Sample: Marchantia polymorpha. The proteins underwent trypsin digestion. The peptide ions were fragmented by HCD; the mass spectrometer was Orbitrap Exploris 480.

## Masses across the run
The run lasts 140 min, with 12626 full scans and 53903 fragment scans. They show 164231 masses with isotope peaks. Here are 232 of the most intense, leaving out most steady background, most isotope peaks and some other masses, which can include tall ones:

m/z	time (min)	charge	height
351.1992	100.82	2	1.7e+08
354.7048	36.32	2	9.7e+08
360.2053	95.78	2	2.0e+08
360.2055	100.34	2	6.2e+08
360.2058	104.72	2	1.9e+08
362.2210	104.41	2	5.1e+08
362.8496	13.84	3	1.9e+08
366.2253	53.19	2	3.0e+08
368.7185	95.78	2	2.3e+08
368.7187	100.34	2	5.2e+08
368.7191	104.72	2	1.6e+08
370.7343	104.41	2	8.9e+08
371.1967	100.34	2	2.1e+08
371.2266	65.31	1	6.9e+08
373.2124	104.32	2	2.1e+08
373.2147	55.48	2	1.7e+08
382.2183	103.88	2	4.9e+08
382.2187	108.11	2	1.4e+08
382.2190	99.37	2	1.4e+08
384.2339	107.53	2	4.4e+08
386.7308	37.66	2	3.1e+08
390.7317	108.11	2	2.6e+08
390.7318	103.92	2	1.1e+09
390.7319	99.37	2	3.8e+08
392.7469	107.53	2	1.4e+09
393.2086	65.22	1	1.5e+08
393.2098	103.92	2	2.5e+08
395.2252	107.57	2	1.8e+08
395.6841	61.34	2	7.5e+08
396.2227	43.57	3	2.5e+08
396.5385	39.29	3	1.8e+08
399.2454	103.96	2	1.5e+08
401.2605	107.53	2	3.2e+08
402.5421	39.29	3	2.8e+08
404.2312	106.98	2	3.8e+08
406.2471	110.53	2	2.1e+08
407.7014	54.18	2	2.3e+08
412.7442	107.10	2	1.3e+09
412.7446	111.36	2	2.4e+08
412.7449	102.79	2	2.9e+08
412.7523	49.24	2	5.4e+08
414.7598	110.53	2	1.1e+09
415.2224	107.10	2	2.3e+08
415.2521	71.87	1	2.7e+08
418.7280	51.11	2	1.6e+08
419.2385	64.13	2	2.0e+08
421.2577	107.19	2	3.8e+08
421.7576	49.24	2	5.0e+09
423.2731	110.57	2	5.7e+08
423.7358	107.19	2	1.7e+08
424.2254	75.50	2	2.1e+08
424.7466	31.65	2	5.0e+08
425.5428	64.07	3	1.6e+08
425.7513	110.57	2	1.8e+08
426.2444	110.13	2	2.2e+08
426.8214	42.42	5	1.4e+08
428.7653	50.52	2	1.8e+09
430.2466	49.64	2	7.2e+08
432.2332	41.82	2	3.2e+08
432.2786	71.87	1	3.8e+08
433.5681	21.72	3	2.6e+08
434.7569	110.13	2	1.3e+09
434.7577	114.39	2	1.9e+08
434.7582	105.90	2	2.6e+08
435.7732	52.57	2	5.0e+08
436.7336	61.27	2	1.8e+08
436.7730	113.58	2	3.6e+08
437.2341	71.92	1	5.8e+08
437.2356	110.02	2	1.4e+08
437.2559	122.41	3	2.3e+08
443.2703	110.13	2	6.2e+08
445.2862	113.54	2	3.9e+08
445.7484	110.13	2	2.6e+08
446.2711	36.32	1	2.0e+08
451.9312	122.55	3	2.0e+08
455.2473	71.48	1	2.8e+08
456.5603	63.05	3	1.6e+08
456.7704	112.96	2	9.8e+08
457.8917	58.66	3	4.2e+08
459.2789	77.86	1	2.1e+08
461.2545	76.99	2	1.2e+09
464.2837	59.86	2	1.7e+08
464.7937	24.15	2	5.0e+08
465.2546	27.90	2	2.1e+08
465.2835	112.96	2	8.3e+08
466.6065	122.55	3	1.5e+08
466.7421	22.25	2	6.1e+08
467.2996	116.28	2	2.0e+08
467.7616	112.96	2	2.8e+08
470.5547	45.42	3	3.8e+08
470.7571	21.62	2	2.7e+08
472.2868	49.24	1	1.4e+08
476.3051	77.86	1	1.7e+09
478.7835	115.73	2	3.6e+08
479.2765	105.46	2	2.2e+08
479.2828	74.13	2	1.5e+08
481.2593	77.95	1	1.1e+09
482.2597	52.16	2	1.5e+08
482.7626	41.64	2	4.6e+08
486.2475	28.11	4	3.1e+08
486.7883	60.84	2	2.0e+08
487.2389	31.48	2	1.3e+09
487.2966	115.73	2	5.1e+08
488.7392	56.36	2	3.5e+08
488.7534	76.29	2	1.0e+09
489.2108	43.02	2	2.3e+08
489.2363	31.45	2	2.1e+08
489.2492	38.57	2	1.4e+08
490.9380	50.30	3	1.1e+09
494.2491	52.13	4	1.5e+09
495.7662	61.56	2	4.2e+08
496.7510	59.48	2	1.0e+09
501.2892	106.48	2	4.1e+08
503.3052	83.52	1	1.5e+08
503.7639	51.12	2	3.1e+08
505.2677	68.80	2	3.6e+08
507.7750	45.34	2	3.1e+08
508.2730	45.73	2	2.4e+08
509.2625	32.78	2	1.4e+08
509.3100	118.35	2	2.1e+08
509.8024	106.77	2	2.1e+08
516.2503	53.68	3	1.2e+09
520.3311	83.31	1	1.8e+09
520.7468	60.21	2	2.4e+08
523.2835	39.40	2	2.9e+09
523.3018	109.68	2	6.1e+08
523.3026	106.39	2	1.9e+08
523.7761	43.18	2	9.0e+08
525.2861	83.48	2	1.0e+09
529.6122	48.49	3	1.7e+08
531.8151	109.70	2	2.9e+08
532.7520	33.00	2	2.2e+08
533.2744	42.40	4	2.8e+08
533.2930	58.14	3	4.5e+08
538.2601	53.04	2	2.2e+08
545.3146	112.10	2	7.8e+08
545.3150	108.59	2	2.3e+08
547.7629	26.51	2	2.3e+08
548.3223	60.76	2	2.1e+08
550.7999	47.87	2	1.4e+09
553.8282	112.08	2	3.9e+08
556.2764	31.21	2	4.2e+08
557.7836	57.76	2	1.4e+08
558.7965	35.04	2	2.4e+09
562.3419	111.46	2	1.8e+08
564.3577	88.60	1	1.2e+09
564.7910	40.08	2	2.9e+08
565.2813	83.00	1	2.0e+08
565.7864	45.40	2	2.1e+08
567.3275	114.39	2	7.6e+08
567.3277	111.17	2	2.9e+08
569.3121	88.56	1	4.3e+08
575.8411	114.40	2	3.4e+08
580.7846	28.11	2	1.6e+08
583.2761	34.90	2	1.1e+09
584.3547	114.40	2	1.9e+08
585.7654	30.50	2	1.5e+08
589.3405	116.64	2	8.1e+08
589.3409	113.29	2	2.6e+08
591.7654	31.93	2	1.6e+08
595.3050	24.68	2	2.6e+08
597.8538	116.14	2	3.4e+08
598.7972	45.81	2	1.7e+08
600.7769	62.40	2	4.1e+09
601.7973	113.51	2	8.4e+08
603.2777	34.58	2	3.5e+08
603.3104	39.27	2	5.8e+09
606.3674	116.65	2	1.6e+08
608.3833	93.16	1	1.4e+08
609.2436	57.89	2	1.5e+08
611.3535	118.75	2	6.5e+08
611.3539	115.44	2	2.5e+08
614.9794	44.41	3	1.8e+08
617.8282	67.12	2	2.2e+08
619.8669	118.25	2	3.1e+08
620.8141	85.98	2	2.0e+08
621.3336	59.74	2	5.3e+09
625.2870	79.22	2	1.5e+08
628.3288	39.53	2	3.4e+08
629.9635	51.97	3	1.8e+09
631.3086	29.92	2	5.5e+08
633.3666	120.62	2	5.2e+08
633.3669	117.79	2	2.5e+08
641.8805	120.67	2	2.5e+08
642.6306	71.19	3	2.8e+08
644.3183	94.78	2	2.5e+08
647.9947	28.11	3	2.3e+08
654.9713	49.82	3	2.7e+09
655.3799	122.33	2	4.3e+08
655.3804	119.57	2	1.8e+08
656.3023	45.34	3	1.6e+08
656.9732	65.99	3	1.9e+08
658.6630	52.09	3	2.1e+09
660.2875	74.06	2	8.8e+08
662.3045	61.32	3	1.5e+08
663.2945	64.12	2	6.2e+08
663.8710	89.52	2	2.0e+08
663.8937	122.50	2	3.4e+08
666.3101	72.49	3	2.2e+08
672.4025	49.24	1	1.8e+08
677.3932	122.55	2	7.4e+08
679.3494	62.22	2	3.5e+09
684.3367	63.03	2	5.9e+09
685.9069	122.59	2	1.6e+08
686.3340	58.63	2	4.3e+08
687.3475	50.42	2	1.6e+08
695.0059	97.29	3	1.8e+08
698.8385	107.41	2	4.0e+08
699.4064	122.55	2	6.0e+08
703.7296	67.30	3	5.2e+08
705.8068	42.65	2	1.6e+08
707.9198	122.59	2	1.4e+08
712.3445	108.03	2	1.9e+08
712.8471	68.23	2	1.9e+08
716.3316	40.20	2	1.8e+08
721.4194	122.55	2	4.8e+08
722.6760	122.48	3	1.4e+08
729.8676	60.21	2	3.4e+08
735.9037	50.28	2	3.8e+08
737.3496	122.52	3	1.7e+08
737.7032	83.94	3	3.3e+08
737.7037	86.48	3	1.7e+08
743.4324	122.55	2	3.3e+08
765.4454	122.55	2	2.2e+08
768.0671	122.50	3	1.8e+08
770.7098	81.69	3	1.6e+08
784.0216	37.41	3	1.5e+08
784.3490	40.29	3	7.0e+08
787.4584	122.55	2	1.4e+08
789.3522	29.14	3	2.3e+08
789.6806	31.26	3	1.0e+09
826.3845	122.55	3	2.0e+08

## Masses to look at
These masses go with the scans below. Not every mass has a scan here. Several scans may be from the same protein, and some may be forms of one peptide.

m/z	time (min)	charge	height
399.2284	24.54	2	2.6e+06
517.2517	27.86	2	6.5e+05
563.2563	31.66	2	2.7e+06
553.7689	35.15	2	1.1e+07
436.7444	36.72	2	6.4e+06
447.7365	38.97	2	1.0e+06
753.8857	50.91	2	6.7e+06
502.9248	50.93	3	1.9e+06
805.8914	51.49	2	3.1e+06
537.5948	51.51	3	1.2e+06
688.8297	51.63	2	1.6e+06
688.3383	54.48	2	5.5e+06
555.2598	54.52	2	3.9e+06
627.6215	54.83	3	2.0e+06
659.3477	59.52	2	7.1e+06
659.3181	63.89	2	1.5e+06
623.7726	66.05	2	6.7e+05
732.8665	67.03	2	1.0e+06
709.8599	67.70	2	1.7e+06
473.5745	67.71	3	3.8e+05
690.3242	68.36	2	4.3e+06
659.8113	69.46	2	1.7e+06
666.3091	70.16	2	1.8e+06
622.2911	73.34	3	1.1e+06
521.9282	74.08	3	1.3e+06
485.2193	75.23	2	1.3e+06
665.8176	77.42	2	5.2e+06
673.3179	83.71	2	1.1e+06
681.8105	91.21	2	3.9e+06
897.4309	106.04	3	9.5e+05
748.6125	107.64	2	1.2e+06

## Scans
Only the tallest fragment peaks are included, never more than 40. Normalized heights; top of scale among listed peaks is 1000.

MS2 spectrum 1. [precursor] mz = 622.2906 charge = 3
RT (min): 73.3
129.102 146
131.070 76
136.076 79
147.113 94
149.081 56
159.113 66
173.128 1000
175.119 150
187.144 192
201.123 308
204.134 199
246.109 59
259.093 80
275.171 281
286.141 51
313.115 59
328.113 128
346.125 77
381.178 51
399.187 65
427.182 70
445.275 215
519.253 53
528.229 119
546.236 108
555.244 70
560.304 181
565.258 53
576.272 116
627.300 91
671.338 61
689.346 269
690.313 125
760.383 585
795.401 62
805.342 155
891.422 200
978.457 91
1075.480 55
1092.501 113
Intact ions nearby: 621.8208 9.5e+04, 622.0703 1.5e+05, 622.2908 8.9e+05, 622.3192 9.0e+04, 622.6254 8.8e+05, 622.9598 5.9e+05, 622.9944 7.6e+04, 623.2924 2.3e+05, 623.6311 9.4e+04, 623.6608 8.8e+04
Ions assigned: 129.10 = y1-H2O; 147.11 = y1; 173.13 = a2; 201.12 = b2; 204.13 = y2; 259.09 = EE internal; 275.17 = y3; 286.14 = DGL internal; 328.11 = EES-H2O internal; 346.13 = EES internal; 445.28 = y5; 528.23 = b5-H2O; 546.24 = b5; 560.30 = y6; 627.30 = b6-H2O; 671.34 = y7-H2O; 689.35 = y7; 760.38 = y8; 891.42 = y9; 978.46 = y10; 1075.48 = y11-NH3; 1092.50 = y11
Putative IDs:
1) TVEESVQNSMAEDGLAGK (99%)
From: Rhodanese domain-containing protein (AXG93_4295s1340, A0A176WAV0)

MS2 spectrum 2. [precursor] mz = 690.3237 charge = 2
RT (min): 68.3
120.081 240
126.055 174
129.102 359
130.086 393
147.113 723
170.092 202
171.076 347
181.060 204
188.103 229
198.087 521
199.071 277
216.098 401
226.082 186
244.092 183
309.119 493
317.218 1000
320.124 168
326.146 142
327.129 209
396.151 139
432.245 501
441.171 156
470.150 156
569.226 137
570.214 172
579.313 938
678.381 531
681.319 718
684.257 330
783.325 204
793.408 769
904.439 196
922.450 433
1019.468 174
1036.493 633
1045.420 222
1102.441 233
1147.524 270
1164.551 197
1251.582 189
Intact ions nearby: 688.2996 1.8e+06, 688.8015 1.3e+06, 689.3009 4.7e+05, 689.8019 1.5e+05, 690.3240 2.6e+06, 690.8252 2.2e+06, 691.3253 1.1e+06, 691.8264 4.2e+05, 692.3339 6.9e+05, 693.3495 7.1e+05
Ions assigned: 120.08 = Imm-F; 129.10 = y1-H2O; 130.09 = y1-NH3; 147.11 = y1; 188.10 = a2; 198.09 = b2-H2O; 199.07 = b2-NH3; 216.10 = b2; 226.08 = NE-H2O internal; 244.09 = NE internal; 317.22 = y3; 320.12 = FDG internal; 326.15 = b3-H2O; 327.13 = b3-NH3; 432.25 = y4; 441.17 = b4-NH3; 569.23 = b5-H2O; 570.21 = b5-NH3; 579.31 = y5; 678.38 = y6; 681.32 = precursor-H2O++; 684.26 = b6-H2O; 783.33 = b7-H2O; 793.41 = y7; 904.44 = y8-H2O; 922.45 = y8; 1019.47 = y9-NH3; 1036.49 = y9; 1045.42 = b9-H2O; 1102.44 = b10-H2O; 1147.52 = y10-NH3; 1164.55 = y10; 1251.58 = y11
Putative IDs:
1) QSQNEDVFDGLK (99%)
From: Rhodanese domain-containing protein (AXG93_4295s1340, A0A176WAV0)

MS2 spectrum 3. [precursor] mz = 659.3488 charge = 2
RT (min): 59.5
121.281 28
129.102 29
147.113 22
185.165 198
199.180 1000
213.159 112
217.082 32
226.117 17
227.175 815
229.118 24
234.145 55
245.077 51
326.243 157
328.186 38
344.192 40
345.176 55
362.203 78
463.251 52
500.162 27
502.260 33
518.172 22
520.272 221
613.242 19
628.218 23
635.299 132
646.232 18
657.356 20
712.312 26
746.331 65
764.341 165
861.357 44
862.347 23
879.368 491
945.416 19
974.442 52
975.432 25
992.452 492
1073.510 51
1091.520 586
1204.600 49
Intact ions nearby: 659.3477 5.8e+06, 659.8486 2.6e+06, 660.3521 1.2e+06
Ions assigned: 129.10 = y1-H2O; 147.11 = y1; 185.17 = IV-CO internal; 199.18 = a2; 213.16 = IV internal; 217.08 = DE-CO internal; 227.18 = b2; 229.12 = LD internal; 234.15 = y2; 245.08 = DE internal; 326.24 = b3; 328.19 = VLD internal; 344.19 = y3-H2O; 345.18 = y3-NH3; 362.20 = y3; 463.25 = y4; 502.26 = y5-H2O; 520.27 = y5; 635.30 = y6; 746.33 = y7-H2O; 764.34 = y7; 861.36 = y8-H2O; 862.35 = y8-NH3; 879.37 = y8; 974.44 = y9-H2O; 975.43 = y9-NH3; 992.45 = y9; 1073.51 = y10-H2O; 1091.52 = y10; 1204.60 = y11
Putative IDs:
1) IIVLDEDGTQSK (99%)
From: Rhodanese domain-containing protein (AXG93_4295s1340, A0A176WAV0)

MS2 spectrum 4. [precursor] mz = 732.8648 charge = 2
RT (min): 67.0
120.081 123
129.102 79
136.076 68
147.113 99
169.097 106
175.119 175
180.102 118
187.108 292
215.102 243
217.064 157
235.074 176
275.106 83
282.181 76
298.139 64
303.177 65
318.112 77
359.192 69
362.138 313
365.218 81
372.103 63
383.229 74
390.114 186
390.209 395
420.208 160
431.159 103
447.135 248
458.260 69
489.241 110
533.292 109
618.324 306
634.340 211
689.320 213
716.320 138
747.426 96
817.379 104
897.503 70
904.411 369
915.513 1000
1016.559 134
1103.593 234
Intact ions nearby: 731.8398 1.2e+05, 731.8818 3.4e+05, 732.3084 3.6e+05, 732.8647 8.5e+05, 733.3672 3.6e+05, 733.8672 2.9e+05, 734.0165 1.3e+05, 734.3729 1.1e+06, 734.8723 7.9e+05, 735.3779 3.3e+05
Ions assigned: 129.10 = y1-H2O; 147.11 = y1; 169.10 = PA internal; 187.11 = a2; 215.10 = b2; 217.06 = M(+15.99)S-H2O internal; 235.07 = M(+15.99)S internal; 282.18 = PAI internal; 298.14 = b3-CH4SO; 362.14 = b3; 383.23 = TPAI internal; 420.21 = y4; 431.16 = b4-H2O; 458.26 = y9++; 533.29 = y5; 634.34 = y6; 747.43 = y7; 897.50 = y9-H2O; 915.51 = y9; 1016.56 = y10; 1103.59 = y11
Putative IDs:
1) DVM(+15.99)STPAITLSADK (99%)
From: CBS domain-containing protein (AXG93_2145s1340, A0A176W059)

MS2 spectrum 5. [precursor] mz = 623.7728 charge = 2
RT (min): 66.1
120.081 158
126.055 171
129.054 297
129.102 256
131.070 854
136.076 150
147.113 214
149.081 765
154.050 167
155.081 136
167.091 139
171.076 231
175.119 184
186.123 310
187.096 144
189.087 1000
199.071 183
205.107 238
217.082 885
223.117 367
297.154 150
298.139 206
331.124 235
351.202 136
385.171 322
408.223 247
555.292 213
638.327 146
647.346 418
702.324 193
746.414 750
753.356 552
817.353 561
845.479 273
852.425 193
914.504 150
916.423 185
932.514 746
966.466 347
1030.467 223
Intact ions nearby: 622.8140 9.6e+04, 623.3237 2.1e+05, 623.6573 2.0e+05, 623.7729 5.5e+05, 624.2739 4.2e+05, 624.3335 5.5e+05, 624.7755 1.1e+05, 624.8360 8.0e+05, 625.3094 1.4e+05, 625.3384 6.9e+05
Ions assigned: 120.08 = Imm-F; 129.10 = y1-H2O; 147.11 = y1; 189.09 = a2; 199.07 = b2-H2O; 217.08 = b2; 331.12 = b3; 351.20 = y3; 408.22 = y4; 555.29 = y5; 638.33 = y6-CH4SO; 702.32 = y6; 753.36 = y7-CH4SO; 817.35 = y7; 852.43 = y8-CH4SO; 916.42 = y8; 966.47 = y9-CH4SO; 1030.47 = y9
Putative IDs:
1) SENVDM(+15.99)FGGFK (99%)
From: Rhodanese domain-containing protein (AXG93_4295s1340, A0A176WAV0)
Apparently also in the isolation window: DTVSVVSQGLSR, charge 2, m/z 624.33; its peaks: 175.12 = y1; 647.35 = y6; 746.41 = y7; 845.48 = y8; 932.51 = y9

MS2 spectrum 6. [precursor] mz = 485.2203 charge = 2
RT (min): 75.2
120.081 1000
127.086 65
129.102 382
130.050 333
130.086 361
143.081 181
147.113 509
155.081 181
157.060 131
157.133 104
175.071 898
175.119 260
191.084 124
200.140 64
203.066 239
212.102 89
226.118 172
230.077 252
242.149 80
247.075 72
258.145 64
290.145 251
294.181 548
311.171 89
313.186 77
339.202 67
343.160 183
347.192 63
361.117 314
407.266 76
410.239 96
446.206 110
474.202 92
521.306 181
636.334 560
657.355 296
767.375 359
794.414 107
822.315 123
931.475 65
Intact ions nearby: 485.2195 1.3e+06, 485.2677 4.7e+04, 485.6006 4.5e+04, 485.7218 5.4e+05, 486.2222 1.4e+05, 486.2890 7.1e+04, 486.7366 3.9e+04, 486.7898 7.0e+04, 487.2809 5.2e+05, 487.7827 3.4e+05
Ions assigned: 120.08 = Imm-F; 129.10 = y1-H2O; 130.09 = y1-NH3; 147.11 = y1; 175.07 = a2; 203.07 = b2; 230.08 = DN internal; 247.08 = MD internal; 294.18 = y2; 343.16 = DNI internal; 361.12 = MDN internal; 407.27 = y3; 474.20 = MDNI internal; 521.31 = y4; 636.33 = y5; 767.38 = y6
Putative IDs:
1) DSMDNIFK (99%)
From: Rhodanese domain-containing protein (AXG93_4295s1340, A0A176WAV0)

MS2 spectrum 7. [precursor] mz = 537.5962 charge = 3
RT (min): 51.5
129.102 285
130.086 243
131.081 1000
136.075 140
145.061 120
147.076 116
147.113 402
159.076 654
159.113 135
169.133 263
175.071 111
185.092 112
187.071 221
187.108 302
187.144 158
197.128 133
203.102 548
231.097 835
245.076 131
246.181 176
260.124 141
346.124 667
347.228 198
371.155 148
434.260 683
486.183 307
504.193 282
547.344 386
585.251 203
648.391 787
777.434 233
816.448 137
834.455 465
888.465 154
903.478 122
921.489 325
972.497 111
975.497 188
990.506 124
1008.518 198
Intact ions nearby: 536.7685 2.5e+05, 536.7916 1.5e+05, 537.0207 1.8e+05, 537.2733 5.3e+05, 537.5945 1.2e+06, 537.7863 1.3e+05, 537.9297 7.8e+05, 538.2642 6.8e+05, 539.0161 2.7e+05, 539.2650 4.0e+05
Ions assigned: 129.10 = y1-H2O; 130.09 = y1-NH3; 131.08 = a2; 145.06 = SG internal; 147.08 = SS-CO internal; 147.11 = y1; 159.08 = b2; 159.11 = VS-CO internal; 175.07 = SS internal; 187.07 = GE internal; 187.11 = VS internal; 203.10 = TE-CO internal; 231.10 = TE internal; 245.08 = ED internal; 246.18 = y2; 260.12 = b3; 346.12 = TED internal; 347.23 = y3; 371.16 = b4-H2O; 434.26 = y4; 486.18 = b5-H2O; 504.19 = b5; 547.34 = y5; 585.25 = b6-H2O; 648.39 = y6; 777.43 = y7; 816.45 = y8-H2O; 834.46 = y8; 903.48 = y9-H2O; 921.49 = y9; 990.51 = y10-H2O; 1008.52 = y10
Putative IDs:
1) SATEDVSSGETLSTVK (99%)
From: Rhodanese domain-containing protein (AXG93_4295s1340, A0A176WAV0)

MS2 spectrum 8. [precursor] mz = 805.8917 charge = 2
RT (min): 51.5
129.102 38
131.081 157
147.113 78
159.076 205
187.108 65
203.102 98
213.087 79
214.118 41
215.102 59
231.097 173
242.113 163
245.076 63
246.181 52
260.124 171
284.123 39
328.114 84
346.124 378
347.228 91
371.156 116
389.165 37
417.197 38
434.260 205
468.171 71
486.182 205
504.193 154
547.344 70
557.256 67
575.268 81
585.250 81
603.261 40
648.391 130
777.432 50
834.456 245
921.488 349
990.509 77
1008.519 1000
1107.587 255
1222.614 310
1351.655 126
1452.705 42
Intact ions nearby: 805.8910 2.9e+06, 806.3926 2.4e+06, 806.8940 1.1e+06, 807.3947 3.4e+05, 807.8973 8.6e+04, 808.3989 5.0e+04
Same neutral mass as scan 7, in a different charge state and at about the same time. The peaks in common include that scan's y3, y4, y5, y6, y7, y8, y9 and y10.
Ions assigned: 129.10 = y1-H2O; 131.08 = a2; 147.11 = y1; 159.08 = b2; 187.11 = VS internal; 203.10 = TE-CO internal; 213.09 = TE-H2O internal; 215.10 = DV internal; 231.10 = TE internal; 242.11 = b3-H2O; 245.08 = ED internal; 246.18 = y2; 260.12 = b3; 328.11 = TED-H2O internal; 346.12 = TED internal; 347.23 = y3; 371.16 = b4-H2O; 389.17 = b4; 434.26 = y4; 486.18 = b5-H2O; 504.19 = b5; 547.34 = y5; 575.27 = a6; 585.25 = b6-H2O; 603.26 = b6; 648.39 = y6; 777.43 = y7; 834.46 = y8; 921.49 = y9; 990.51 = y10-H2O; 1008.52 = y10; 1107.59 = y11; 1222.61 = y12; 1351.66 = y13; 1452.71 = y14
Putative IDs:
1) SATEDVSSGETLSTVK (99%)
From: Rhodanese domain-containing protein (AXG93_4295s1340, A0A176WAV0)

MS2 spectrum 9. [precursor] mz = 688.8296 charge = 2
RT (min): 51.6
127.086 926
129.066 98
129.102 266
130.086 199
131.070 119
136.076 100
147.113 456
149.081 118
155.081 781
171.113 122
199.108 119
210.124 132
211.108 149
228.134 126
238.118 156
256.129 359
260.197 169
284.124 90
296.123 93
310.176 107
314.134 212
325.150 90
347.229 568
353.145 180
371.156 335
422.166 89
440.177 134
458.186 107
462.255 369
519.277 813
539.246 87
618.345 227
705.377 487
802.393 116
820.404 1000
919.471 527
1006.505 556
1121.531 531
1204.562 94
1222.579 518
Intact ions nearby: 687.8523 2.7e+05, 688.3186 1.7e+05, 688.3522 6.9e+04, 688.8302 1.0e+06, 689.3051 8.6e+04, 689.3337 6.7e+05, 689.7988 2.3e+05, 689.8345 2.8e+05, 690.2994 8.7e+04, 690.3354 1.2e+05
Ions assigned: 127.09 = a2; 129.10 = y1-H2O; 130.09 = y1-NH3; 147.11 = y1; 155.08 = b2; 171.11 = PT-CO internal; 199.11 = PT internal; 228.13 = a3; 238.12 = b3-H2O; 256.13 = b3; 260.20 = y2; 296.12 = PTD-H2O internal; 314.13 = PTD internal; 347.23 = y3; 353.15 = b4-H2O; 371.16 = b4; 440.18 = b5-H2O; 458.19 = b5; 462.26 = y4; 519.28 = y5; 539.25 = b6-H2O; 618.35 = y6; 705.38 = y7; 802.39 = y8-H2O; 820.40 = y8; 919.47 = y9; 1006.51 = y10; 1121.53 = y11; 1204.56 = y12-H2O; 1222.58 = y12
Putative IDs:
1) GPTDSVDSVGN(+0.98)SIK (99%)
From: Rhodanese domain-containing protein (AXG93_4295s1340, A0A176WAV0)

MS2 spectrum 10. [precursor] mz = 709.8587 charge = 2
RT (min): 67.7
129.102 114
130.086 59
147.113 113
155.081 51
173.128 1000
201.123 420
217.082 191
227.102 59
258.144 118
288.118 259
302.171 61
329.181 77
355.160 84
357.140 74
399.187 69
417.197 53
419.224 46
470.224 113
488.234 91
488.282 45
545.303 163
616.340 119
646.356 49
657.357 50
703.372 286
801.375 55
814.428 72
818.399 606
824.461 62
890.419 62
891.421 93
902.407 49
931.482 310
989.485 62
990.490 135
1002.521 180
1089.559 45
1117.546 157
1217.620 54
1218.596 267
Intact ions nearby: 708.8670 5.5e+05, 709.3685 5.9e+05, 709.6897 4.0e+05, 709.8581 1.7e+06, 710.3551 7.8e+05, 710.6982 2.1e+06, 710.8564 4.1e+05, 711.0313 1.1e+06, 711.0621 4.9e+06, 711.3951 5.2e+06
Ions assigned: 129.10 = y1-H2O; 130.09 = y1-NH3; 147.11 = y1; 173.13 = a2; 201.12 = b2; 217.08 = TD internal; 288.12 = TDA internal; 302.17 = b3; 399.19 = b4-H2O; 417.20 = b4; 470.22 = b5-H2O; 488.23 = b5; 488.28 = y4; 545.30 = y5; 616.34 = y6; 703.37 = y7; 801.38 = y8-NH3; 818.40 = y8; 931.48 = y9; 1002.52 = y10; 1117.55 = y11; 1218.60 = y12
Putative IDs:
1) SITDAIDSAGNQVK (99%)
From: Rhodanese domain-containing protein (AXG93_4295s1340, A0A176WAV0)

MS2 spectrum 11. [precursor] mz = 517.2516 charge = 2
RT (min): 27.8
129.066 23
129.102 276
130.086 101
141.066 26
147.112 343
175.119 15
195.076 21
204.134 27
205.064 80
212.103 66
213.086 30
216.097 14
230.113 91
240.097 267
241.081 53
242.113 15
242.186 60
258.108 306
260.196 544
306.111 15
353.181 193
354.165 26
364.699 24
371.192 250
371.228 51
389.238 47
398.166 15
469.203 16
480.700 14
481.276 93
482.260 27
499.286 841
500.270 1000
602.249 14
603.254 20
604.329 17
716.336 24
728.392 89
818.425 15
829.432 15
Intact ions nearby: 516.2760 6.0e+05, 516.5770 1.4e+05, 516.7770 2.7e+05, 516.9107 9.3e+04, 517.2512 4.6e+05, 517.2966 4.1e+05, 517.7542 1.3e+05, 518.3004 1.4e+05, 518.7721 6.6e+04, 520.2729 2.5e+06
Ions assigned: 129.10 = y1-H2O; 130.09 = y1-NH3; 141.07 = b2-CH4SO; 147.11 = y1; 205.06 = b2; 242.11 = b3-CH4SO; 242.19 = y2-H2O; 260.20 = y2; 306.11 = b3; 364.70 = y7++; 398.17 = PAND internal; 469.20 = PANDA internal; 728.39 = y7; 829.43 = y8
Putative IDs:
1) M(+15.99)GTPANDALK (70%)
From: Rhodanese domain-containing protein (AXG93_4295s1340, A0A176WAV0), if the peptide is right

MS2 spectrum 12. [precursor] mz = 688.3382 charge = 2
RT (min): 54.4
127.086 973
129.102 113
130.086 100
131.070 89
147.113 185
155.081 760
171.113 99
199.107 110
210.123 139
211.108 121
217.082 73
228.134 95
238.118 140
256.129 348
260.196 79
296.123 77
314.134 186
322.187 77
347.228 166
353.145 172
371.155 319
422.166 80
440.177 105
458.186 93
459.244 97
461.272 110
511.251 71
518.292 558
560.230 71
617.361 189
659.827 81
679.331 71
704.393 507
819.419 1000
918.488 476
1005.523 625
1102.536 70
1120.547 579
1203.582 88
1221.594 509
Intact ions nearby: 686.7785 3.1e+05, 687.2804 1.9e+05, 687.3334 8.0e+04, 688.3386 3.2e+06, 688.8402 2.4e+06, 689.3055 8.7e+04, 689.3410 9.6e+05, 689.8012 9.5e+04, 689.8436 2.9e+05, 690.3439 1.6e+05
Against scan 9, this peptide measures about 0.98 Da lighter. The peaks in common include that scan's b2, b3, b4, b5, y1, y2 and y3. Shifted by that mass: that scan's y4 to 461.27, y5 to 518.29, y6 to 617.36, y7 to 704.39, y8 to 819.42.
Ions assigned: 127.09 = a2; 129.10 = y1-H2O; 130.09 = y1-NH3; 147.11 = y1; 155.08 = b2; 171.11 = PT-CO internal; 199.11 = PT internal; 217.08 = TD internal; 228.13 = a3; 238.12 = b3-H2O; 256.13 = b3; 260.20 = y2; 296.12 = PTD-H2O internal; 314.13 = PTD internal; 347.23 = y3; 353.15 = b4-H2O; 371.16 = b4; 440.18 = b5-H2O; 458.19 = b5; 461.27 = y4; 518.29 = y5; 617.36 = y6; 659.83 = y13++; 679.33 = precursor-H2O++; 704.39 = y7; 819.42 = y8; 918.49 = y9; 1005.52 = y10; 1102.54 = y11-H2O; 1120.55 = y11; 1203.58 = y12-H2O; 1221.59 = y12
Putative IDs:
1) GPTDSVDSVGNSIK (99%)
From: Rhodanese domain-containing protein (AXG93_4295s1340, A0A176WAV0)

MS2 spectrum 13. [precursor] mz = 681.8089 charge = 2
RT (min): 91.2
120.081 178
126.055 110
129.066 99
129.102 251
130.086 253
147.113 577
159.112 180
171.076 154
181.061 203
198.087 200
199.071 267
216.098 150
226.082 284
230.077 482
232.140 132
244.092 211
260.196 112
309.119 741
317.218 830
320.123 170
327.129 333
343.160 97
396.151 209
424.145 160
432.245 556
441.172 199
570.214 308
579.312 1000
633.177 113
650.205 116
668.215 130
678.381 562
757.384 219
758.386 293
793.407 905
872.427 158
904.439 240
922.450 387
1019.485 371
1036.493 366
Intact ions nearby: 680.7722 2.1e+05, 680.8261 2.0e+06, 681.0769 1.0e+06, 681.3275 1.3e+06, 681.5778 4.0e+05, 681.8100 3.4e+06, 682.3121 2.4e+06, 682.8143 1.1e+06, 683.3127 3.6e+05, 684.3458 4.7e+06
Compared with scan 2, this peptide measures about 17.03 Da lighter. Recurring here: scan 2's y1, y3, y4, y5, y6, y7, y8 and y9. Moved by the same mass: that scan's b2 to 199.07.
Ions assigned: 120.08 = Imm-F; 129.10 = y1-H2O; 130.09 = y1-NH3; 147.11 = y1; 171.08 = a2; 181.06 = b2-H2O; 198.09 = SQ-H2O internal; 199.07 = b2; 216.10 = SQ internal; 226.08 = NE-H2O internal; 244.09 = NE internal; 260.20 = y2; 309.12 = b3-H2O; 317.22 = y3; 320.12 = FDG internal; 327.13 = b3; 424.15 = b4-NH3; 432.25 = y4; 441.17 = b4; 570.21 = b5; 579.31 = y5; 668.22 = b6-NH3; 678.38 = y6; 793.41 = y7; 904.44 = y8-H2O; 922.45 = y8; 1036.49 = y9
Putative IDs:
1) (-17.03)-QSQNEDVFDGLK (99%)
From: Rhodanese domain-containing protein (AXG93_4295s1340, A0A176WAV0)

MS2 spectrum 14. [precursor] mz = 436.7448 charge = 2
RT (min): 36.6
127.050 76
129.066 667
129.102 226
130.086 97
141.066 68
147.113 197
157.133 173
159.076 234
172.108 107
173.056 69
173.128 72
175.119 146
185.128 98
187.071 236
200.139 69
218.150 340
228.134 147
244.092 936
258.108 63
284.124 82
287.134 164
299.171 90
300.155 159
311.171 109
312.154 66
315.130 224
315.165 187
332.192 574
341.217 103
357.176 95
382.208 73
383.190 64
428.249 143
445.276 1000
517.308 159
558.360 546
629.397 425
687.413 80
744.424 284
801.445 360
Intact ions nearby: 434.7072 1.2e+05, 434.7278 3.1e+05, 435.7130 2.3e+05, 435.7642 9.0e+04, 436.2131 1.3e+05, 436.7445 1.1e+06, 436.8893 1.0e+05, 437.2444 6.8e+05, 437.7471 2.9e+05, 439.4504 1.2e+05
Ions assigned: 129.07 = b2; 129.10 = y1-H2O; 130.09 = y1-NH3; 147.11 = y1; 157.13 = AI-CO internal; 173.06 = GD internal; 185.13 = AI internal; 200.14 = y2-H2O; 218.15 = y2; 228.13 = LN internal; 244.09 = b3; 287.13 = a4; 299.17 = LNA internal; 300.16 = DAI internal; 315.13 = b4; 315.17 = y3-NH3; 332.19 = y3; 341.22 = ILN internal; 428.25 = y4-NH3; 445.28 = y4; 558.36 = y5; 629.40 = y6; 744.42 = y7; 801.45 = y8
Putative IDs:
1) AGDAILNAK (99%)
From: Rhodanese domain-containing protein (AXG93_4295s1340, A0A176WAV0)
Apparently also in the isolation window: GEAVTAGLR, charge 2, m/z 437.24; its peaks: 175.12 = y1; 187.07 = b2; 258.11 = b3; 357.18 = b4; 517.31 = y5; 687.41 = y7

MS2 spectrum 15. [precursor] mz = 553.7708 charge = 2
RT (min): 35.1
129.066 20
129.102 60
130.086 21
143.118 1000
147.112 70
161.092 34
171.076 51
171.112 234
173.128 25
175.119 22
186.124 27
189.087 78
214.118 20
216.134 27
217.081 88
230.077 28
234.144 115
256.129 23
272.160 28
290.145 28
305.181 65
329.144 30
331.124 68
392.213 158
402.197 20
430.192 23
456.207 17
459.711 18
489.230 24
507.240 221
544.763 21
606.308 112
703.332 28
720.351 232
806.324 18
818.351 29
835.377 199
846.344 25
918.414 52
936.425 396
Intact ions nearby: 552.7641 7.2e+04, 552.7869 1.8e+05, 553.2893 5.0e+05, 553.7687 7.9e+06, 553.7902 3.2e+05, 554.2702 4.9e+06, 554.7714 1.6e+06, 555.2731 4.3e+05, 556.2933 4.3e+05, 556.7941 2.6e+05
Ions assigned: 129.10 = y1-H2O; 130.09 = y1-NH3; 143.12 = a2; 147.11 = y1; 171.11 = b2; 186.12 = NV-CO internal; 189.09 = TD-CO internal; 214.12 = NV internal; 216.13 = y2-H2O; 217.08 = TD internal; 230.08 = DN internal; 234.14 = y2; 272.16 = b3; 305.18 = y3; 329.14 = DNV internal; 331.12 = TDN internal; 392.21 = y4; 430.19 = TDNV internal; 459.71 = y9-H2O++; 489.23 = y5-H2O; 507.24 = y5; 544.76 = precursor-H2O++; 606.31 = y6; 720.35 = y7; 818.35 = y8-NH3; 835.38 = y8; 918.41 = y9-H2O; 936.43 = y9
Putative IDs:
1) GITDNVDSASK (99%)
From: Rhodanese domain-containing protein (AXG93_4295s1340, A0A176WAV0)

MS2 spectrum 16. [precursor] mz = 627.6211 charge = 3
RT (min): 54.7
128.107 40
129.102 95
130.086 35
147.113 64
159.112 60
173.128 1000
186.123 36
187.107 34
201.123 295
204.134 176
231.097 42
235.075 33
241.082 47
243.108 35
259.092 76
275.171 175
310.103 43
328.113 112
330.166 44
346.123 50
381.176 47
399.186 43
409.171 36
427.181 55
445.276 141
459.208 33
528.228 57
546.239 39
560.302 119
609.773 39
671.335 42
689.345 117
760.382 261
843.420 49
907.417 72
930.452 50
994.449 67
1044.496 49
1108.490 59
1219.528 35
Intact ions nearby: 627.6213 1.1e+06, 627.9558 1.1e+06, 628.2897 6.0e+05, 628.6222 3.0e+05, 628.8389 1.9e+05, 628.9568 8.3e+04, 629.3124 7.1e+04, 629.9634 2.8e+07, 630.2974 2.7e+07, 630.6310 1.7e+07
Relative to scan 1, the neutral mass is about 15.99 Da heavier. Shared peaks include scan 1's b5, y1, y2, y3, y5, y6, y7 and y8. Moved by the same mass: scan 1's y9 to 907.42, y10 to 994.45, y11 to 1108.49.
Ions assigned: 129.10 = y1-H2O; 130.09 = y1-NH3; 147.11 = y1; 173.13 = a2; 186.12 = y2-H2O; 187.11 = y2-NH3; 201.12 = b2; 204.13 = y2; 231.10 = EE-CO internal; 235.08 = SM(+15.99) internal; 241.08 = EE-H2O internal; 243.11 = QN internal; 259.09 = EE internal; 275.17 = y3; 328.11 = EES-H2O internal; 330.17 = b3; 346.12 = EES internal; 445.28 = y5; 459.21 = b4; 528.23 = b5-H2O; 546.24 = b5; 560.30 = y6; 609.77 = y12-H2O++; 671.34 = y7-H2O; 689.35 = y7; 760.38 = y8; 843.42 = y9-CH4SO; 907.42 = y9; 930.45 = y10-CH4SO; 994.45 = y10; 1044.50 = y11-CH4SO; 1108.49 = y11; 1219.53 = y12-NH3
Putative IDs:
1) TVEESVQNSM(+15.99)AEDGLAGK (99%)
From: Rhodanese domain-containing protein (AXG93_4295s1340, A0A176WAV0)

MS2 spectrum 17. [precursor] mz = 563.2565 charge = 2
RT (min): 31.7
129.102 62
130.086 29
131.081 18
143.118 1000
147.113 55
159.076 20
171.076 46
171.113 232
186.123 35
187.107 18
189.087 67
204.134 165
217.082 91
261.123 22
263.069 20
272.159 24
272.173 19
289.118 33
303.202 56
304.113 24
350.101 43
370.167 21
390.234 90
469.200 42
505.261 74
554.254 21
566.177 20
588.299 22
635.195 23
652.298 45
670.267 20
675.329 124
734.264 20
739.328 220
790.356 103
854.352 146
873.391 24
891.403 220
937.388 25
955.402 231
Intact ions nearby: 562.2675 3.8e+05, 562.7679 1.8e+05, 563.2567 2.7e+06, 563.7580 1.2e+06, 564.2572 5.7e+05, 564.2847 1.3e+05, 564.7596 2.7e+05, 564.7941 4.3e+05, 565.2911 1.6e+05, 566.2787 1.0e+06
Ions assigned: 129.10 = y1-H2O; 130.09 = y1-NH3; 143.12 = a2; 147.11 = y1; 171.11 = b2; 186.12 = y2-H2O; 187.11 = y2-NH3; 189.09 = TD-CO internal; 204.13 = y2; 217.08 = TD internal; 263.07 = M(+15.99)D internal; 272.16 = b3; 303.20 = y3; 304.11 = TDS internal; 350.10 = DSM(+15.99) internal; 370.17 = y7++; 390.23 = y4; 469.20 = y9-H2O++; 505.26 = y5; 554.25 = precursor-H2O++; 588.30 = y6-CH4SO; 652.30 = y6; 675.33 = y7-CH4SO; 739.33 = y7; 790.36 = y8-CH4SO; 854.35 = y8; 891.40 = y9-CH4SO; 937.39 = y9-H2O; 955.40 = y9
Putative IDs:
1) GITDSM(+15.99)DSVGK (99%)
From: Rhodanese domain-containing protein (AXG93_4295s1340, A0A176WAV0)

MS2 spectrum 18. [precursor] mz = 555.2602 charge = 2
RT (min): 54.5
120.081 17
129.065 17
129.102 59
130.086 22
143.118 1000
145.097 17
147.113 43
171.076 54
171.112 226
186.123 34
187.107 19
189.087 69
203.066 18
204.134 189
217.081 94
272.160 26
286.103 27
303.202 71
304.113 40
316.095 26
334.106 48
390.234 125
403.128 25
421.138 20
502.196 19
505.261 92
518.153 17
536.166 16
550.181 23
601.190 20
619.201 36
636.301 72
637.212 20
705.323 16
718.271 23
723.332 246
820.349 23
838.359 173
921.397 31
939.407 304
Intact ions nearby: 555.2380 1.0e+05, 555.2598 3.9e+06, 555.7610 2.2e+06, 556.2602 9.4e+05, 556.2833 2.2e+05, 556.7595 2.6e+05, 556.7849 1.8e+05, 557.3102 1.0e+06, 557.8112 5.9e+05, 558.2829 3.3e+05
Against scan 17, the neutral mass is about 15.99 Da lighter. Recurring here: scan 17's b2, b3, y1, y2, y3, y4 and y5. Moved by the same mass: that scan's y6 to 636.30, y7 to 723.33, y8 to 838.36, y9 to 939.41.
Ions assigned: 129.10 = y1-H2O; 130.09 = y1-NH3; 143.12 = a2; 147.11 = y1; 171.11 = b2; 186.12 = y2-H2O; 187.11 = y2-NH3; 189.09 = TD-CO internal; 203.07 = DS internal; 204.13 = y2; 217.08 = TD internal; 272.16 = b3; 286.10 = TDS-H2O internal; 303.20 = y3; 304.11 = TDS internal; 316.10 = DSM-H2O internal; 334.11 = DSM internal; 390.23 = y4; 421.14 = SMDS internal; 505.26 = y5; 636.30 = y6; 705.32 = y7-H2O; 723.33 = y7; 820.35 = y8-H2O; 838.36 = y8; 921.40 = y9-H2O; 939.41 = y9
Putative IDs:
1) GITDSMDSVGK (99%)
From: Rhodanese domain-containing protein (AXG93_4295s1340, A0A176WAV0)

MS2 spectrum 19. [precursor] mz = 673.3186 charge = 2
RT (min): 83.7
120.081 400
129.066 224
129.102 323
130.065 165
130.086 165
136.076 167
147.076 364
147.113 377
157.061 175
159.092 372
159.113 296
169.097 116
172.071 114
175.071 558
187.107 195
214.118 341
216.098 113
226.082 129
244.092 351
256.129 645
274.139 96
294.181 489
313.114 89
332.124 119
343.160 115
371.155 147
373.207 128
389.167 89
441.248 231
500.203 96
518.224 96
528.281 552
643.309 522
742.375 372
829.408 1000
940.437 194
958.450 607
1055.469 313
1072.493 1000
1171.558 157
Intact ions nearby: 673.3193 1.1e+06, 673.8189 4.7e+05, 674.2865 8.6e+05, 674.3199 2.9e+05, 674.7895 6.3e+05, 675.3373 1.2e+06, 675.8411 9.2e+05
Ions assigned: 120.08 = Imm-F; 129.10 = y1-H2O; 130.09 = y1-NH3; 147.08 = a2; 147.11 = y1; 157.06 = b2-H2O; 159.11 = SV-CO internal; 169.10 = SV-H2O internal; 175.07 = b2; 187.11 = SV internal; 214.12 = VN internal; 216.10 = NE-CO internal; 226.08 = NE-H2O internal; 244.09 = NE internal; 256.13 = b3-H2O; 274.14 = b3; 294.18 = y2; 343.16 = VNE internal; 371.16 = b4-NH3; 389.17 = SVDS internal; 441.25 = y3; 500.20 = b5-NH3; 528.28 = y4; 643.31 = y5; 742.38 = y6; 829.41 = y7; 940.44 = y8-H2O; 958.45 = y8; 1055.47 = y9-NH3; 1072.49 = y9; 1171.56 = y10
Putative IDs:
1) SSVNESVDSFFK (99%)
From: Rhodanese domain-containing protein (AXG93_4295s1340, A0A176WAV0)

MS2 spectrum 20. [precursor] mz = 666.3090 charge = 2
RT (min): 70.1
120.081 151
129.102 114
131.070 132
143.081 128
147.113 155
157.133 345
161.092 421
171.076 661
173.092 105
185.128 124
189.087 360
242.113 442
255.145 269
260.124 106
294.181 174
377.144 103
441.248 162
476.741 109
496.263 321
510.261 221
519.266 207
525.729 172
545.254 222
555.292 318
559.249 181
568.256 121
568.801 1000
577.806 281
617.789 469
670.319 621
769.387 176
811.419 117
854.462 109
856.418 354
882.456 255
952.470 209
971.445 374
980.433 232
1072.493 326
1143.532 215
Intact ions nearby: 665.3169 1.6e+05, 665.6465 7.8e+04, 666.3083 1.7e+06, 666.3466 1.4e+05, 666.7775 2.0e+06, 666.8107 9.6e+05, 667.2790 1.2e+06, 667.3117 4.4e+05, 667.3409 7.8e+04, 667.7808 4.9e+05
Ions assigned: 120.08 = Imm-F; 129.10 = y1-H2O; 147.11 = y1; 161.09 = a2; 171.08 = b2-H2O; 173.09 = AT internal; 189.09 = b2; 242.11 = b3-H2O; 260.12 = b3; 294.18 = y2; 377.14 = N(+0.98)NF internal; 441.25 = y3; 555.29 = y4; 670.32 = y5; 769.39 = y6; 856.42 = y7; 971.45 = y8; 1072.49 = y9; 1143.53 = y10
Putative IDs:
1) TSATDSVN(+0.98)NFFK (95%)
2) TSATDSVNN(+0.98)FFK (5%)
From: Rhodanese domain-containing protein (AXG93_4295s1340, A0A176WAV0)

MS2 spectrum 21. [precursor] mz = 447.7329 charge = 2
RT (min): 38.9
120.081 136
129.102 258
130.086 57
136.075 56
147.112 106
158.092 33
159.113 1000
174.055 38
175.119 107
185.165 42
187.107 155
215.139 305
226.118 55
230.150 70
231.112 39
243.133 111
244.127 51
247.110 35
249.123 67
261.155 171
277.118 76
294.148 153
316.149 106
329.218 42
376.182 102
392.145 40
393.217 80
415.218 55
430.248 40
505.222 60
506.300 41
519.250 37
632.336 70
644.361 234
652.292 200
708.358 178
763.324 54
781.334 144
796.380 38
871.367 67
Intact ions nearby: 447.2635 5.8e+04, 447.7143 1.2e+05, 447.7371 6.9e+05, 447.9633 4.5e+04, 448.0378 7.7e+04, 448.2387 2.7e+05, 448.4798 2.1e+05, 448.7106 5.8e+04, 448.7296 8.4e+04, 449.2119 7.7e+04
Ions assigned: 129.10 = y1-H2O; 130.09 = y1-NH3; 147.11 = y1; 159.11 = a2; 187.11 = b2; 230.15 = y2-CH4SO; 277.12 = y2-NH3; 294.15 = y2; 316.15 = SDI internal; 329.22 = y3-CH4SO; 393.22 = y3; 415.22 = VSDI internal; 506.30 = y4; 644.36 = y6-CH4SO; 708.36 = y6
Putative IDs:
1) SVSDIVM(+15.99)K (99%)
From: Rhodanese domain-containing protein (AXG93_4295s1340, A0A176WAV0)

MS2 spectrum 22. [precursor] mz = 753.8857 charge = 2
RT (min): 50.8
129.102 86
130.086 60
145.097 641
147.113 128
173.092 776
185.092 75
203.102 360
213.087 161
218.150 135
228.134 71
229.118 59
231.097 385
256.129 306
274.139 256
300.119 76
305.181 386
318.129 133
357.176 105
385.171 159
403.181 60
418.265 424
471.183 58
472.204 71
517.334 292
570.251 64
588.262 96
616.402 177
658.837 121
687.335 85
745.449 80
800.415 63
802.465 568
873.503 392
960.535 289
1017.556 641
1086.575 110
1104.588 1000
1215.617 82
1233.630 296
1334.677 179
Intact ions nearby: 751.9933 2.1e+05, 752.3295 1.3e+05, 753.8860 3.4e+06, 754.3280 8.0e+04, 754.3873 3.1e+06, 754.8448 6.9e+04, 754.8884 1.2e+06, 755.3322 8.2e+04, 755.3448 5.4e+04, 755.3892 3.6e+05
Ions assigned: 129.10 = y1-H2O; 130.09 = y1-NH3; 145.10 = a2; 147.11 = y1; 173.09 = b2; 203.10 = TE-CO internal; 213.09 = TE-H2O internal; 218.15 = y2; 229.12 = EV internal; 231.10 = TE internal; 256.13 = b3-H2O; 274.14 = b3; 300.12 = TES-H2O internal; 305.18 = y3; 318.13 = TES internal; 357.18 = AGEV internal; 385.17 = b4-H2O; 403.18 = b4; 418.27 = y4; 472.20 = b5-H2O; 517.33 = y5; 616.40 = y6; 658.84 = y14-H2O++; 745.45 = y7; 802.47 = y8; 873.50 = y9; 960.54 = y10; 1017.56 = y11; 1086.58 = y12-H2O; 1104.59 = y12; 1215.62 = y13-H2O; 1233.63 = y13; 1334.68 = y14
Putative IDs:
1) TATESGSAGEVVLSAK (99%)
From: Rhodanese domain-containing protein (AXG93_4295s1340, A0A176WAV0)

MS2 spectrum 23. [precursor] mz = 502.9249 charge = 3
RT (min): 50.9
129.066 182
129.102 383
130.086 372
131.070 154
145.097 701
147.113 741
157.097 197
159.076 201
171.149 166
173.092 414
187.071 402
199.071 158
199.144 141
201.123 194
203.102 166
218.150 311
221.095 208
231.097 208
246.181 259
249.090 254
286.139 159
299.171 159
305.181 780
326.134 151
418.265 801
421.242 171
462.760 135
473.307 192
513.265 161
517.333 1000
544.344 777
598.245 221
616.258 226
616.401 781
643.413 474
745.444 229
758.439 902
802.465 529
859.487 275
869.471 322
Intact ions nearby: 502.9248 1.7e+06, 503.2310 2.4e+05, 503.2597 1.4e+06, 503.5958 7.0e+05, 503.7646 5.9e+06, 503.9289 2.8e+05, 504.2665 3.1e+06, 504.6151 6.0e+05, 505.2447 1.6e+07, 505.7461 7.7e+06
Same neutral mass as scan 22, in a different charge state and at about the same time. Recurring here: that scan's y1, y2, y3, y4, y5, y6, y7 and y8.
Ions assigned: 129.07 = AG internal; 129.10 = y1-H2O; 130.09 = y1-NH3; 145.10 = a2; 147.11 = y1; 159.08 = SA internal; 171.15 = VV-CO internal; 173.09 = b2; 187.07 = GE internal; 199.14 = VV internal; 201.12 = y2-NH3; 203.10 = TE-CO internal; 218.15 = y2; 231.10 = TE internal; 286.14 = GEV internal; 305.18 = y3; 418.27 = y4; 517.33 = y5; 616.26 = b7-H2O; 616.40 = y6; 745.44 = y7; 802.47 = y8
Putative IDs:
1) TATESGSAGEVVLSAK (99%)
From: Rhodanese domain-containing protein (AXG93_4295s1340, A0A176WAV0)

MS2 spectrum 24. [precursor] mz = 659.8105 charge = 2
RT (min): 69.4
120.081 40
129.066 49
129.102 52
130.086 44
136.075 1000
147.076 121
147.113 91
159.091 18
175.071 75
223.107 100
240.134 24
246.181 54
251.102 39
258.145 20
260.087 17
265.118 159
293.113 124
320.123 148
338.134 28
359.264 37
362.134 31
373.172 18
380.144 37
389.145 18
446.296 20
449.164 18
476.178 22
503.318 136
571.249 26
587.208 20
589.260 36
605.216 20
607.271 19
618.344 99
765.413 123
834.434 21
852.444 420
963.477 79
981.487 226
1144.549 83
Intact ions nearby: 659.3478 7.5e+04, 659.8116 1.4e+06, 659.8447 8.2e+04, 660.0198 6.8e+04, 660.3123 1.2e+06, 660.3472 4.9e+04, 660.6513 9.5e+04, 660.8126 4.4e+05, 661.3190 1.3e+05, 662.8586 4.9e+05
Ions assigned: 120.08 = Imm-F; 129.10 = y1-H2O; 130.09 = y1-NH3; 136.08 = Imm-Y; 147.08 = a2; 147.11 = y1; 175.07 = b2; 223.11 = SY-CO internal; 240.13 = GSL-H2O internal; 246.18 = y2; 251.10 = SY internal; 258.15 = GSL internal; 260.09 = N(+0.98)GS internal; 265.12 = YE-CO internal; 293.11 = YE internal; 320.12 = b3-H2O; 338.13 = b3; 359.26 = y3; 362.13 = SYE-H2O internal; 373.17 = N(+0.98)GSL internal; 380.14 = SYE internal; 446.30 = y4; 449.16 = b4-H2O; 503.32 = y5; 618.34 = y6; 765.41 = y7; 834.43 = y8-H2O; 852.44 = y8; 963.48 = y9-H2O; 981.49 = y9; 1144.55 = y10
Putative IDs:
1) SSYESFN(+0.98)GSLVK (99%)
From: Rhodanese domain-containing protein (AXG93_4295s1340, A0A176WAV0)

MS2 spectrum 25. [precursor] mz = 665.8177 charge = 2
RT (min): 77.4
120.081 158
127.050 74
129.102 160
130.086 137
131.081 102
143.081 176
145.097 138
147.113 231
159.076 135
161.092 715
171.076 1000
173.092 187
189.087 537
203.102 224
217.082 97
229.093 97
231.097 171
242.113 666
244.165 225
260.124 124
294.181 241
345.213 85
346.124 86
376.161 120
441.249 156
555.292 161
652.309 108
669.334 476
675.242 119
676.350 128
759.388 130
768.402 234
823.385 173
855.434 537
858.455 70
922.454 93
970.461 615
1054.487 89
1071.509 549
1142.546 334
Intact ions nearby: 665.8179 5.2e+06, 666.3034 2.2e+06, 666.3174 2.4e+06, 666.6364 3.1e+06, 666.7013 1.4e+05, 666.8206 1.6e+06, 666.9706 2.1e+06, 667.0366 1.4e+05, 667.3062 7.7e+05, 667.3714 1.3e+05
Against scan 20, this peptide measures about 0.98 Da lighter. Shared peaks include scan 20's b2, b3, y1, y2, y3 and y4. Shifted by that mass: that scan's y5 to 669.33, y6 to 768.40, y7 to 855.43, y8 to 970.46, y9 to 1071.51.
Ions assigned: 120.08 = Imm-F; 129.10 = y1-H2O; 130.09 = y1-NH3; 131.08 = SA-CO internal; 145.10 = AT-CO internal; 147.11 = y1; 159.08 = SA internal; 161.09 = a2; 171.08 = b2-H2O; 173.09 = AT internal; 189.09 = b2; 217.08 = TD internal; 229.09 = NN internal; 242.11 = b3-H2O; 260.12 = b3; 294.18 = y2; 376.16 = NNF internal; 441.25 = y3; 555.29 = y4; 652.31 = y5-NH3; 669.33 = y5; 768.40 = y6; 855.43 = y7; 970.46 = y8; 1054.49 = y9-NH3; 1071.51 = y9; 1142.55 = y10
Putative IDs:
1) TSATDSVNNFFK (99%)
From: Rhodanese domain-containing protein (AXG93_4295s1340, A0A176WAV0)
Apparently also in the isolation window: TEDAEEVTEAVM(+15.99)ETTTPK, charge 3, m/z 666.30; its peaks: 231.10 = b2; 244.17 = y2; 345.21 = y3; 346.12 = b3; 675.24 = b6; 676.35 = y6; 823.39 = y7; 922.45 = y8

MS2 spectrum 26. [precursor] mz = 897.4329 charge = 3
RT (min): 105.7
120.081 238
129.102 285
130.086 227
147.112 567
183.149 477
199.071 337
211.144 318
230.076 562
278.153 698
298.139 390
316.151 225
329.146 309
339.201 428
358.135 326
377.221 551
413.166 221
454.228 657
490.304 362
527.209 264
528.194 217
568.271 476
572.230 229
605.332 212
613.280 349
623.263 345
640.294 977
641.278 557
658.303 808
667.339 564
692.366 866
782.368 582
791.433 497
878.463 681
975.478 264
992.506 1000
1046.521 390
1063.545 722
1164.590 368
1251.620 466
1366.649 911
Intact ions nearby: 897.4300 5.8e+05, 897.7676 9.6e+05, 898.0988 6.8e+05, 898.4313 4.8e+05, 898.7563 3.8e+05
Ions assigned: 129.10 = y1-H2O; 130.09 = y1-NH3; 147.11 = y1; 183.15 = LP-CO internal; 199.07 = b2-H2O; 211.14 = LP internal; 230.08 = DN internal; 278.15 = y2; 298.14 = b3-H2O; 316.15 = b3; 329.15 = VDN internal; 339.20 = PIQ internal; 358.14 = QDN internal; 377.22 = y3; 413.17 = b4-H2O; 454.23 = PIQD internal; 490.30 = y4; 527.21 = b5-H2O; 528.19 = b5-NH3; 568.27 = PIQDN internal; 605.33 = y5; 640.29 = b6-H2O; 641.28 = b6-NH3; 658.30 = b6; 667.34 = PIQDNV internal; 692.37 = y6; 791.43 = y7; 878.46 = y8; 975.48 = y9-NH3; 992.51 = y9; 1046.52 = y10-NH3; 1063.55 = y10; 1164.59 = y11; 1251.62 = y12; 1366.65 = y13
Putative IDs:
1) ESVDNLPIQDNVDSTANSVSDIVMK (99%)
From: Rhodanese domain-containing protein (AXG93_4295s1340, A0A176WAV0)

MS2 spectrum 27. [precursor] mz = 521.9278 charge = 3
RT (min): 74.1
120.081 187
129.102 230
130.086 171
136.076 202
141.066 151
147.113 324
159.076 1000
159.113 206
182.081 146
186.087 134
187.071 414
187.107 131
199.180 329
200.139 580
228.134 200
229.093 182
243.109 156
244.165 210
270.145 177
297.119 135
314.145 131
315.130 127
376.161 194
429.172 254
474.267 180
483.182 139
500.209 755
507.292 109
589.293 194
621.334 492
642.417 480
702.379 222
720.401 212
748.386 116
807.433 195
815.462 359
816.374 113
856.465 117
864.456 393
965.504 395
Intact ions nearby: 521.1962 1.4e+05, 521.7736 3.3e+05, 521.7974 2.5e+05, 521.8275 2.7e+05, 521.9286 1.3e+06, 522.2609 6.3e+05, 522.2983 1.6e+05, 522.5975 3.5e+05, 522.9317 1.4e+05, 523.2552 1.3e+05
Ions assigned: 120.08 = Imm-F; 129.10 = y1-H2O; 130.09 = y1-NH3; 147.11 = y1; 159.08 = a2; 159.11 = SV-CO internal; 186.09 = NA internal; 187.07 = b2; 187.11 = SV internal; 229.09 = NN internal; 243.11 = QN internal; 297.12 = b3-H2O; 314.15 = AQN internal; 315.13 = b3; 376.16 = NNF internal; 429.17 = b4; 483.18 = b5-NH3; 500.21 = b5; 507.29 = y4; 621.33 = y5; 720.40 = y6; 807.43 = y7; 864.46 = y8; 965.50 = y9
Putative IDs:
1) DAQNAVTGSVNNFVK (99%)
From: Rhodanese domain-containing protein (AXG93_4295s1340, A0A176WAV0)

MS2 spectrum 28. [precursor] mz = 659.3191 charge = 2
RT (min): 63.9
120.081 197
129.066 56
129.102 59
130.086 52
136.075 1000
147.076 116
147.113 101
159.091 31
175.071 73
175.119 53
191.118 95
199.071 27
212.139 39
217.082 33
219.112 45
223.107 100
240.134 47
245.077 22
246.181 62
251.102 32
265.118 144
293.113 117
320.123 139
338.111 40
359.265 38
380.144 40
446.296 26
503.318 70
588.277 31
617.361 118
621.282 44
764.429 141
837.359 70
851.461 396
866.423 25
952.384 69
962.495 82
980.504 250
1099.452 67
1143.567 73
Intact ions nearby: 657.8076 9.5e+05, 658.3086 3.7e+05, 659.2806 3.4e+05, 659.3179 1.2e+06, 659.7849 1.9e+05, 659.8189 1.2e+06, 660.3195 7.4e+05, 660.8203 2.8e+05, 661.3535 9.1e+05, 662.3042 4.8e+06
Compared with scan 24, this peptide measures about 0.98 Da lighter. The peaks in common include scan 24's b2, y1, y2, y3, y4 and y5. Shifted by that mass: scan 24's y6 to 617.36, y7 to 764.43, y8 to 851.46, y9 to 980.50, y10 to 1143.57.
Ions assigned: 120.08 = Imm-F; 129.10 = y1-H2O; 130.09 = y1-NH3; 136.08 = Imm-Y; 147.08 = a2; 147.11 = y1; 175.07 = b2; 199.07 = ES-H2O internal; 217.08 = ES internal; 223.11 = SY-CO internal; 246.18 = y2; 251.10 = SY internal; 265.12 = YE-CO internal; 293.11 = YE internal; 320.12 = b3-H2O; 359.27 = y3; 380.14 = SYE internal; 446.30 = y4; 503.32 = y5; 617.36 = y6; 764.43 = y7; 851.46 = y8; 962.50 = y9-H2O; 980.50 = y9; 1143.57 = y10
Putative IDs:
1) SSYESFNGSLVK (99%)
From: Rhodanese domain-containing protein (AXG93_4295s1340, A0A176WAV0)

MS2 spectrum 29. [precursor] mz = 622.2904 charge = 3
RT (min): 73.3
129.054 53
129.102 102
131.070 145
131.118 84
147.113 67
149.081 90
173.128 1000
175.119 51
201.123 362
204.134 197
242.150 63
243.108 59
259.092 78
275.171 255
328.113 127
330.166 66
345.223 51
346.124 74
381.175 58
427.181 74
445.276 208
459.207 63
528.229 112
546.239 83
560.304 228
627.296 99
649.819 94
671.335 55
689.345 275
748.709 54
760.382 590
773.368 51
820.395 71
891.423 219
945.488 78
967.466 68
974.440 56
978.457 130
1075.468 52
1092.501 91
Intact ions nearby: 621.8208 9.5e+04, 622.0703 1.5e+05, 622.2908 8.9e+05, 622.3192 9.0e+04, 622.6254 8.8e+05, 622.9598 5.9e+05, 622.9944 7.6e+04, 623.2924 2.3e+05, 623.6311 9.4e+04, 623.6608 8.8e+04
Same precursor as scan 1 and at about the same time. The peaks in common include scan 1's y3, y5, y6, y7, y8, y9, y10 and y11.
Ions assigned: 129.10 = y1-H2O; 147.11 = y1; 173.13 = a2; 201.12 = b2; 204.13 = y2; 242.15 = GLA internal; 243.11 = QN internal; 259.09 = EE internal; 275.17 = y3; 328.11 = EES-H2O internal; 330.17 = b3; 346.12 = EES internal; 445.28 = y5; 459.21 = b4; 528.23 = b5-H2O; 546.24 = b5; 560.30 = y6; 627.30 = b6-H2O; 671.34 = y7-H2O; 689.35 = y7; 760.38 = y8; 773.37 = b7; 891.42 = y9; 974.44 = b9; 978.46 = y10; 1075.47 = y11-NH3; 1092.50 = y11
Putative IDs:
1) TVEESVQNSMAEDGLAGK (99%)
From: Rhodanese domain-containing protein (AXG93_4295s1340, A0A176WAV0)

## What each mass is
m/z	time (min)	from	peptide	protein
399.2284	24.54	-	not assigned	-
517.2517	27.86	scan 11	M(+15.99)GTPANDALK (uncertain)	Rhodanese domain-containing protein (A0A176WAV0), if the peptide is right
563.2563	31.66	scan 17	GITDSM(+15.99)DSVGK	Rhodanese domain-containing protein (A0A176WAV0)
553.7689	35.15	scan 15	GITDNVDSASK	Rhodanese domain-containing protein (A0A176WAV0)
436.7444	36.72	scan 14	AGDAILNAK	Rhodanese domain-containing protein (A0A176WAV0)
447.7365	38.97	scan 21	SVSDIVM(+15.99)K	Rhodanese domain-containing protein (A0A176WAV0)
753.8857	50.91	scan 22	TATESGSAGEVVLSAK	Rhodanese domain-containing protein (A0A176WAV0)
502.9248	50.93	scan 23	TATESGSAGEVVLSAK	Rhodanese domain-containing protein (A0A176WAV0)
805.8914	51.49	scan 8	SATEDVSSGETLSTVK	Rhodanese domain-containing protein (A0A176WAV0)
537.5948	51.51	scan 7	SATEDVSSGETLSTVK	Rhodanese domain-containing protein (A0A176WAV0)
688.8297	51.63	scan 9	GPTDSVDSVGN(+0.98)SIK	Rhodanese domain-containing protein (A0A176WAV0)
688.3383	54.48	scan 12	GPTDSVDSVGNSIK	Rhodanese domain-containing protein (A0A176WAV0)
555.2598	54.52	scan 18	GITDSMDSVGK	Rhodanese domain-containing protein (A0A176WAV0)
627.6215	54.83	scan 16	TVEESVQNSM(+15.99)AEDGLAGK	Rhodanese domain-containing protein (A0A176WAV0)
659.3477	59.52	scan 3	IIVLDEDGTQSK	Rhodanese domain-containing protein (A0A176WAV0)
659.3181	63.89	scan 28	SSYESFNGSLVK	Rhodanese domain-containing protein (A0A176WAV0)
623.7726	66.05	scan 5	SENVDM(+15.99)FGGFK	Rhodanese domain-containing protein (A0A176WAV0)
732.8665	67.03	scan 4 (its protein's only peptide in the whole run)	DVM(+15.99)STPAITLSADK	CBS domain-containing protein (A0A176W059) (rests on one peptide)
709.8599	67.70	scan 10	SITDAIDSAGNQVK	Rhodanese domain-containing protein (A0A176WAV0)
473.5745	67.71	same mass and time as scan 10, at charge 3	SITDAIDSAGNQVK	Rhodanese domain-containing protein (A0A176WAV0)
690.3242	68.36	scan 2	QSQNEDVFDGLK	Rhodanese domain-containing protein (A0A176WAV0)
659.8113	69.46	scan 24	SSYESFN(+0.98)GSLVK	Rhodanese domain-containing protein (A0A176WAV0)
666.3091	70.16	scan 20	TSATDSVN(+0.98)NFFK (site uncertain)	Rhodanese domain-containing protein (A0A176WAV0)
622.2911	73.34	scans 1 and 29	TVEESVQNSMAEDGLAGK	Rhodanese domain-containing protein (A0A176WAV0)
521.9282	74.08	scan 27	DAQNAVTGSVNNFVK	Rhodanese domain-containing protein (A0A176WAV0)
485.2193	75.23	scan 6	DSMDNIFK	Rhodanese domain-containing protein (A0A176WAV0)
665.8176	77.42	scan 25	TSATDSVNNFFK	Rhodanese domain-containing protein (A0A176WAV0)
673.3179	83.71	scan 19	SSVNESVDSFFK	Rhodanese domain-containing protein (A0A176WAV0)
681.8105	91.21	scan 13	(-17.03)-QSQNEDVFDGLK	Rhodanese domain-containing protein (A0A176WAV0)
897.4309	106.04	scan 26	ESVDNLPIQDNVDSTANSVSDIVMK	Rhodanese domain-containing protein (A0A176WAV0)
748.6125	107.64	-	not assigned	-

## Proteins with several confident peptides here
- Scans 1, 2, 3, 5, 6, 7, 8, 9, 10, 12, 13, 14, 15, 16, 17, 18, 19, 20, 21, 22, 23, 24, 25, 26, 27, 28 and 29: 18 peptides of Rhodanese domain-containing protein (AXG93_4295s1340, A0A176WAV0). These scans cover residues 163-173, 204-212, 245-267, 331-356, 378-414, 421-461, 490-505, 518-529, 541-581 and 824-835 of its 1037 residues. Scan 11 may belong here too.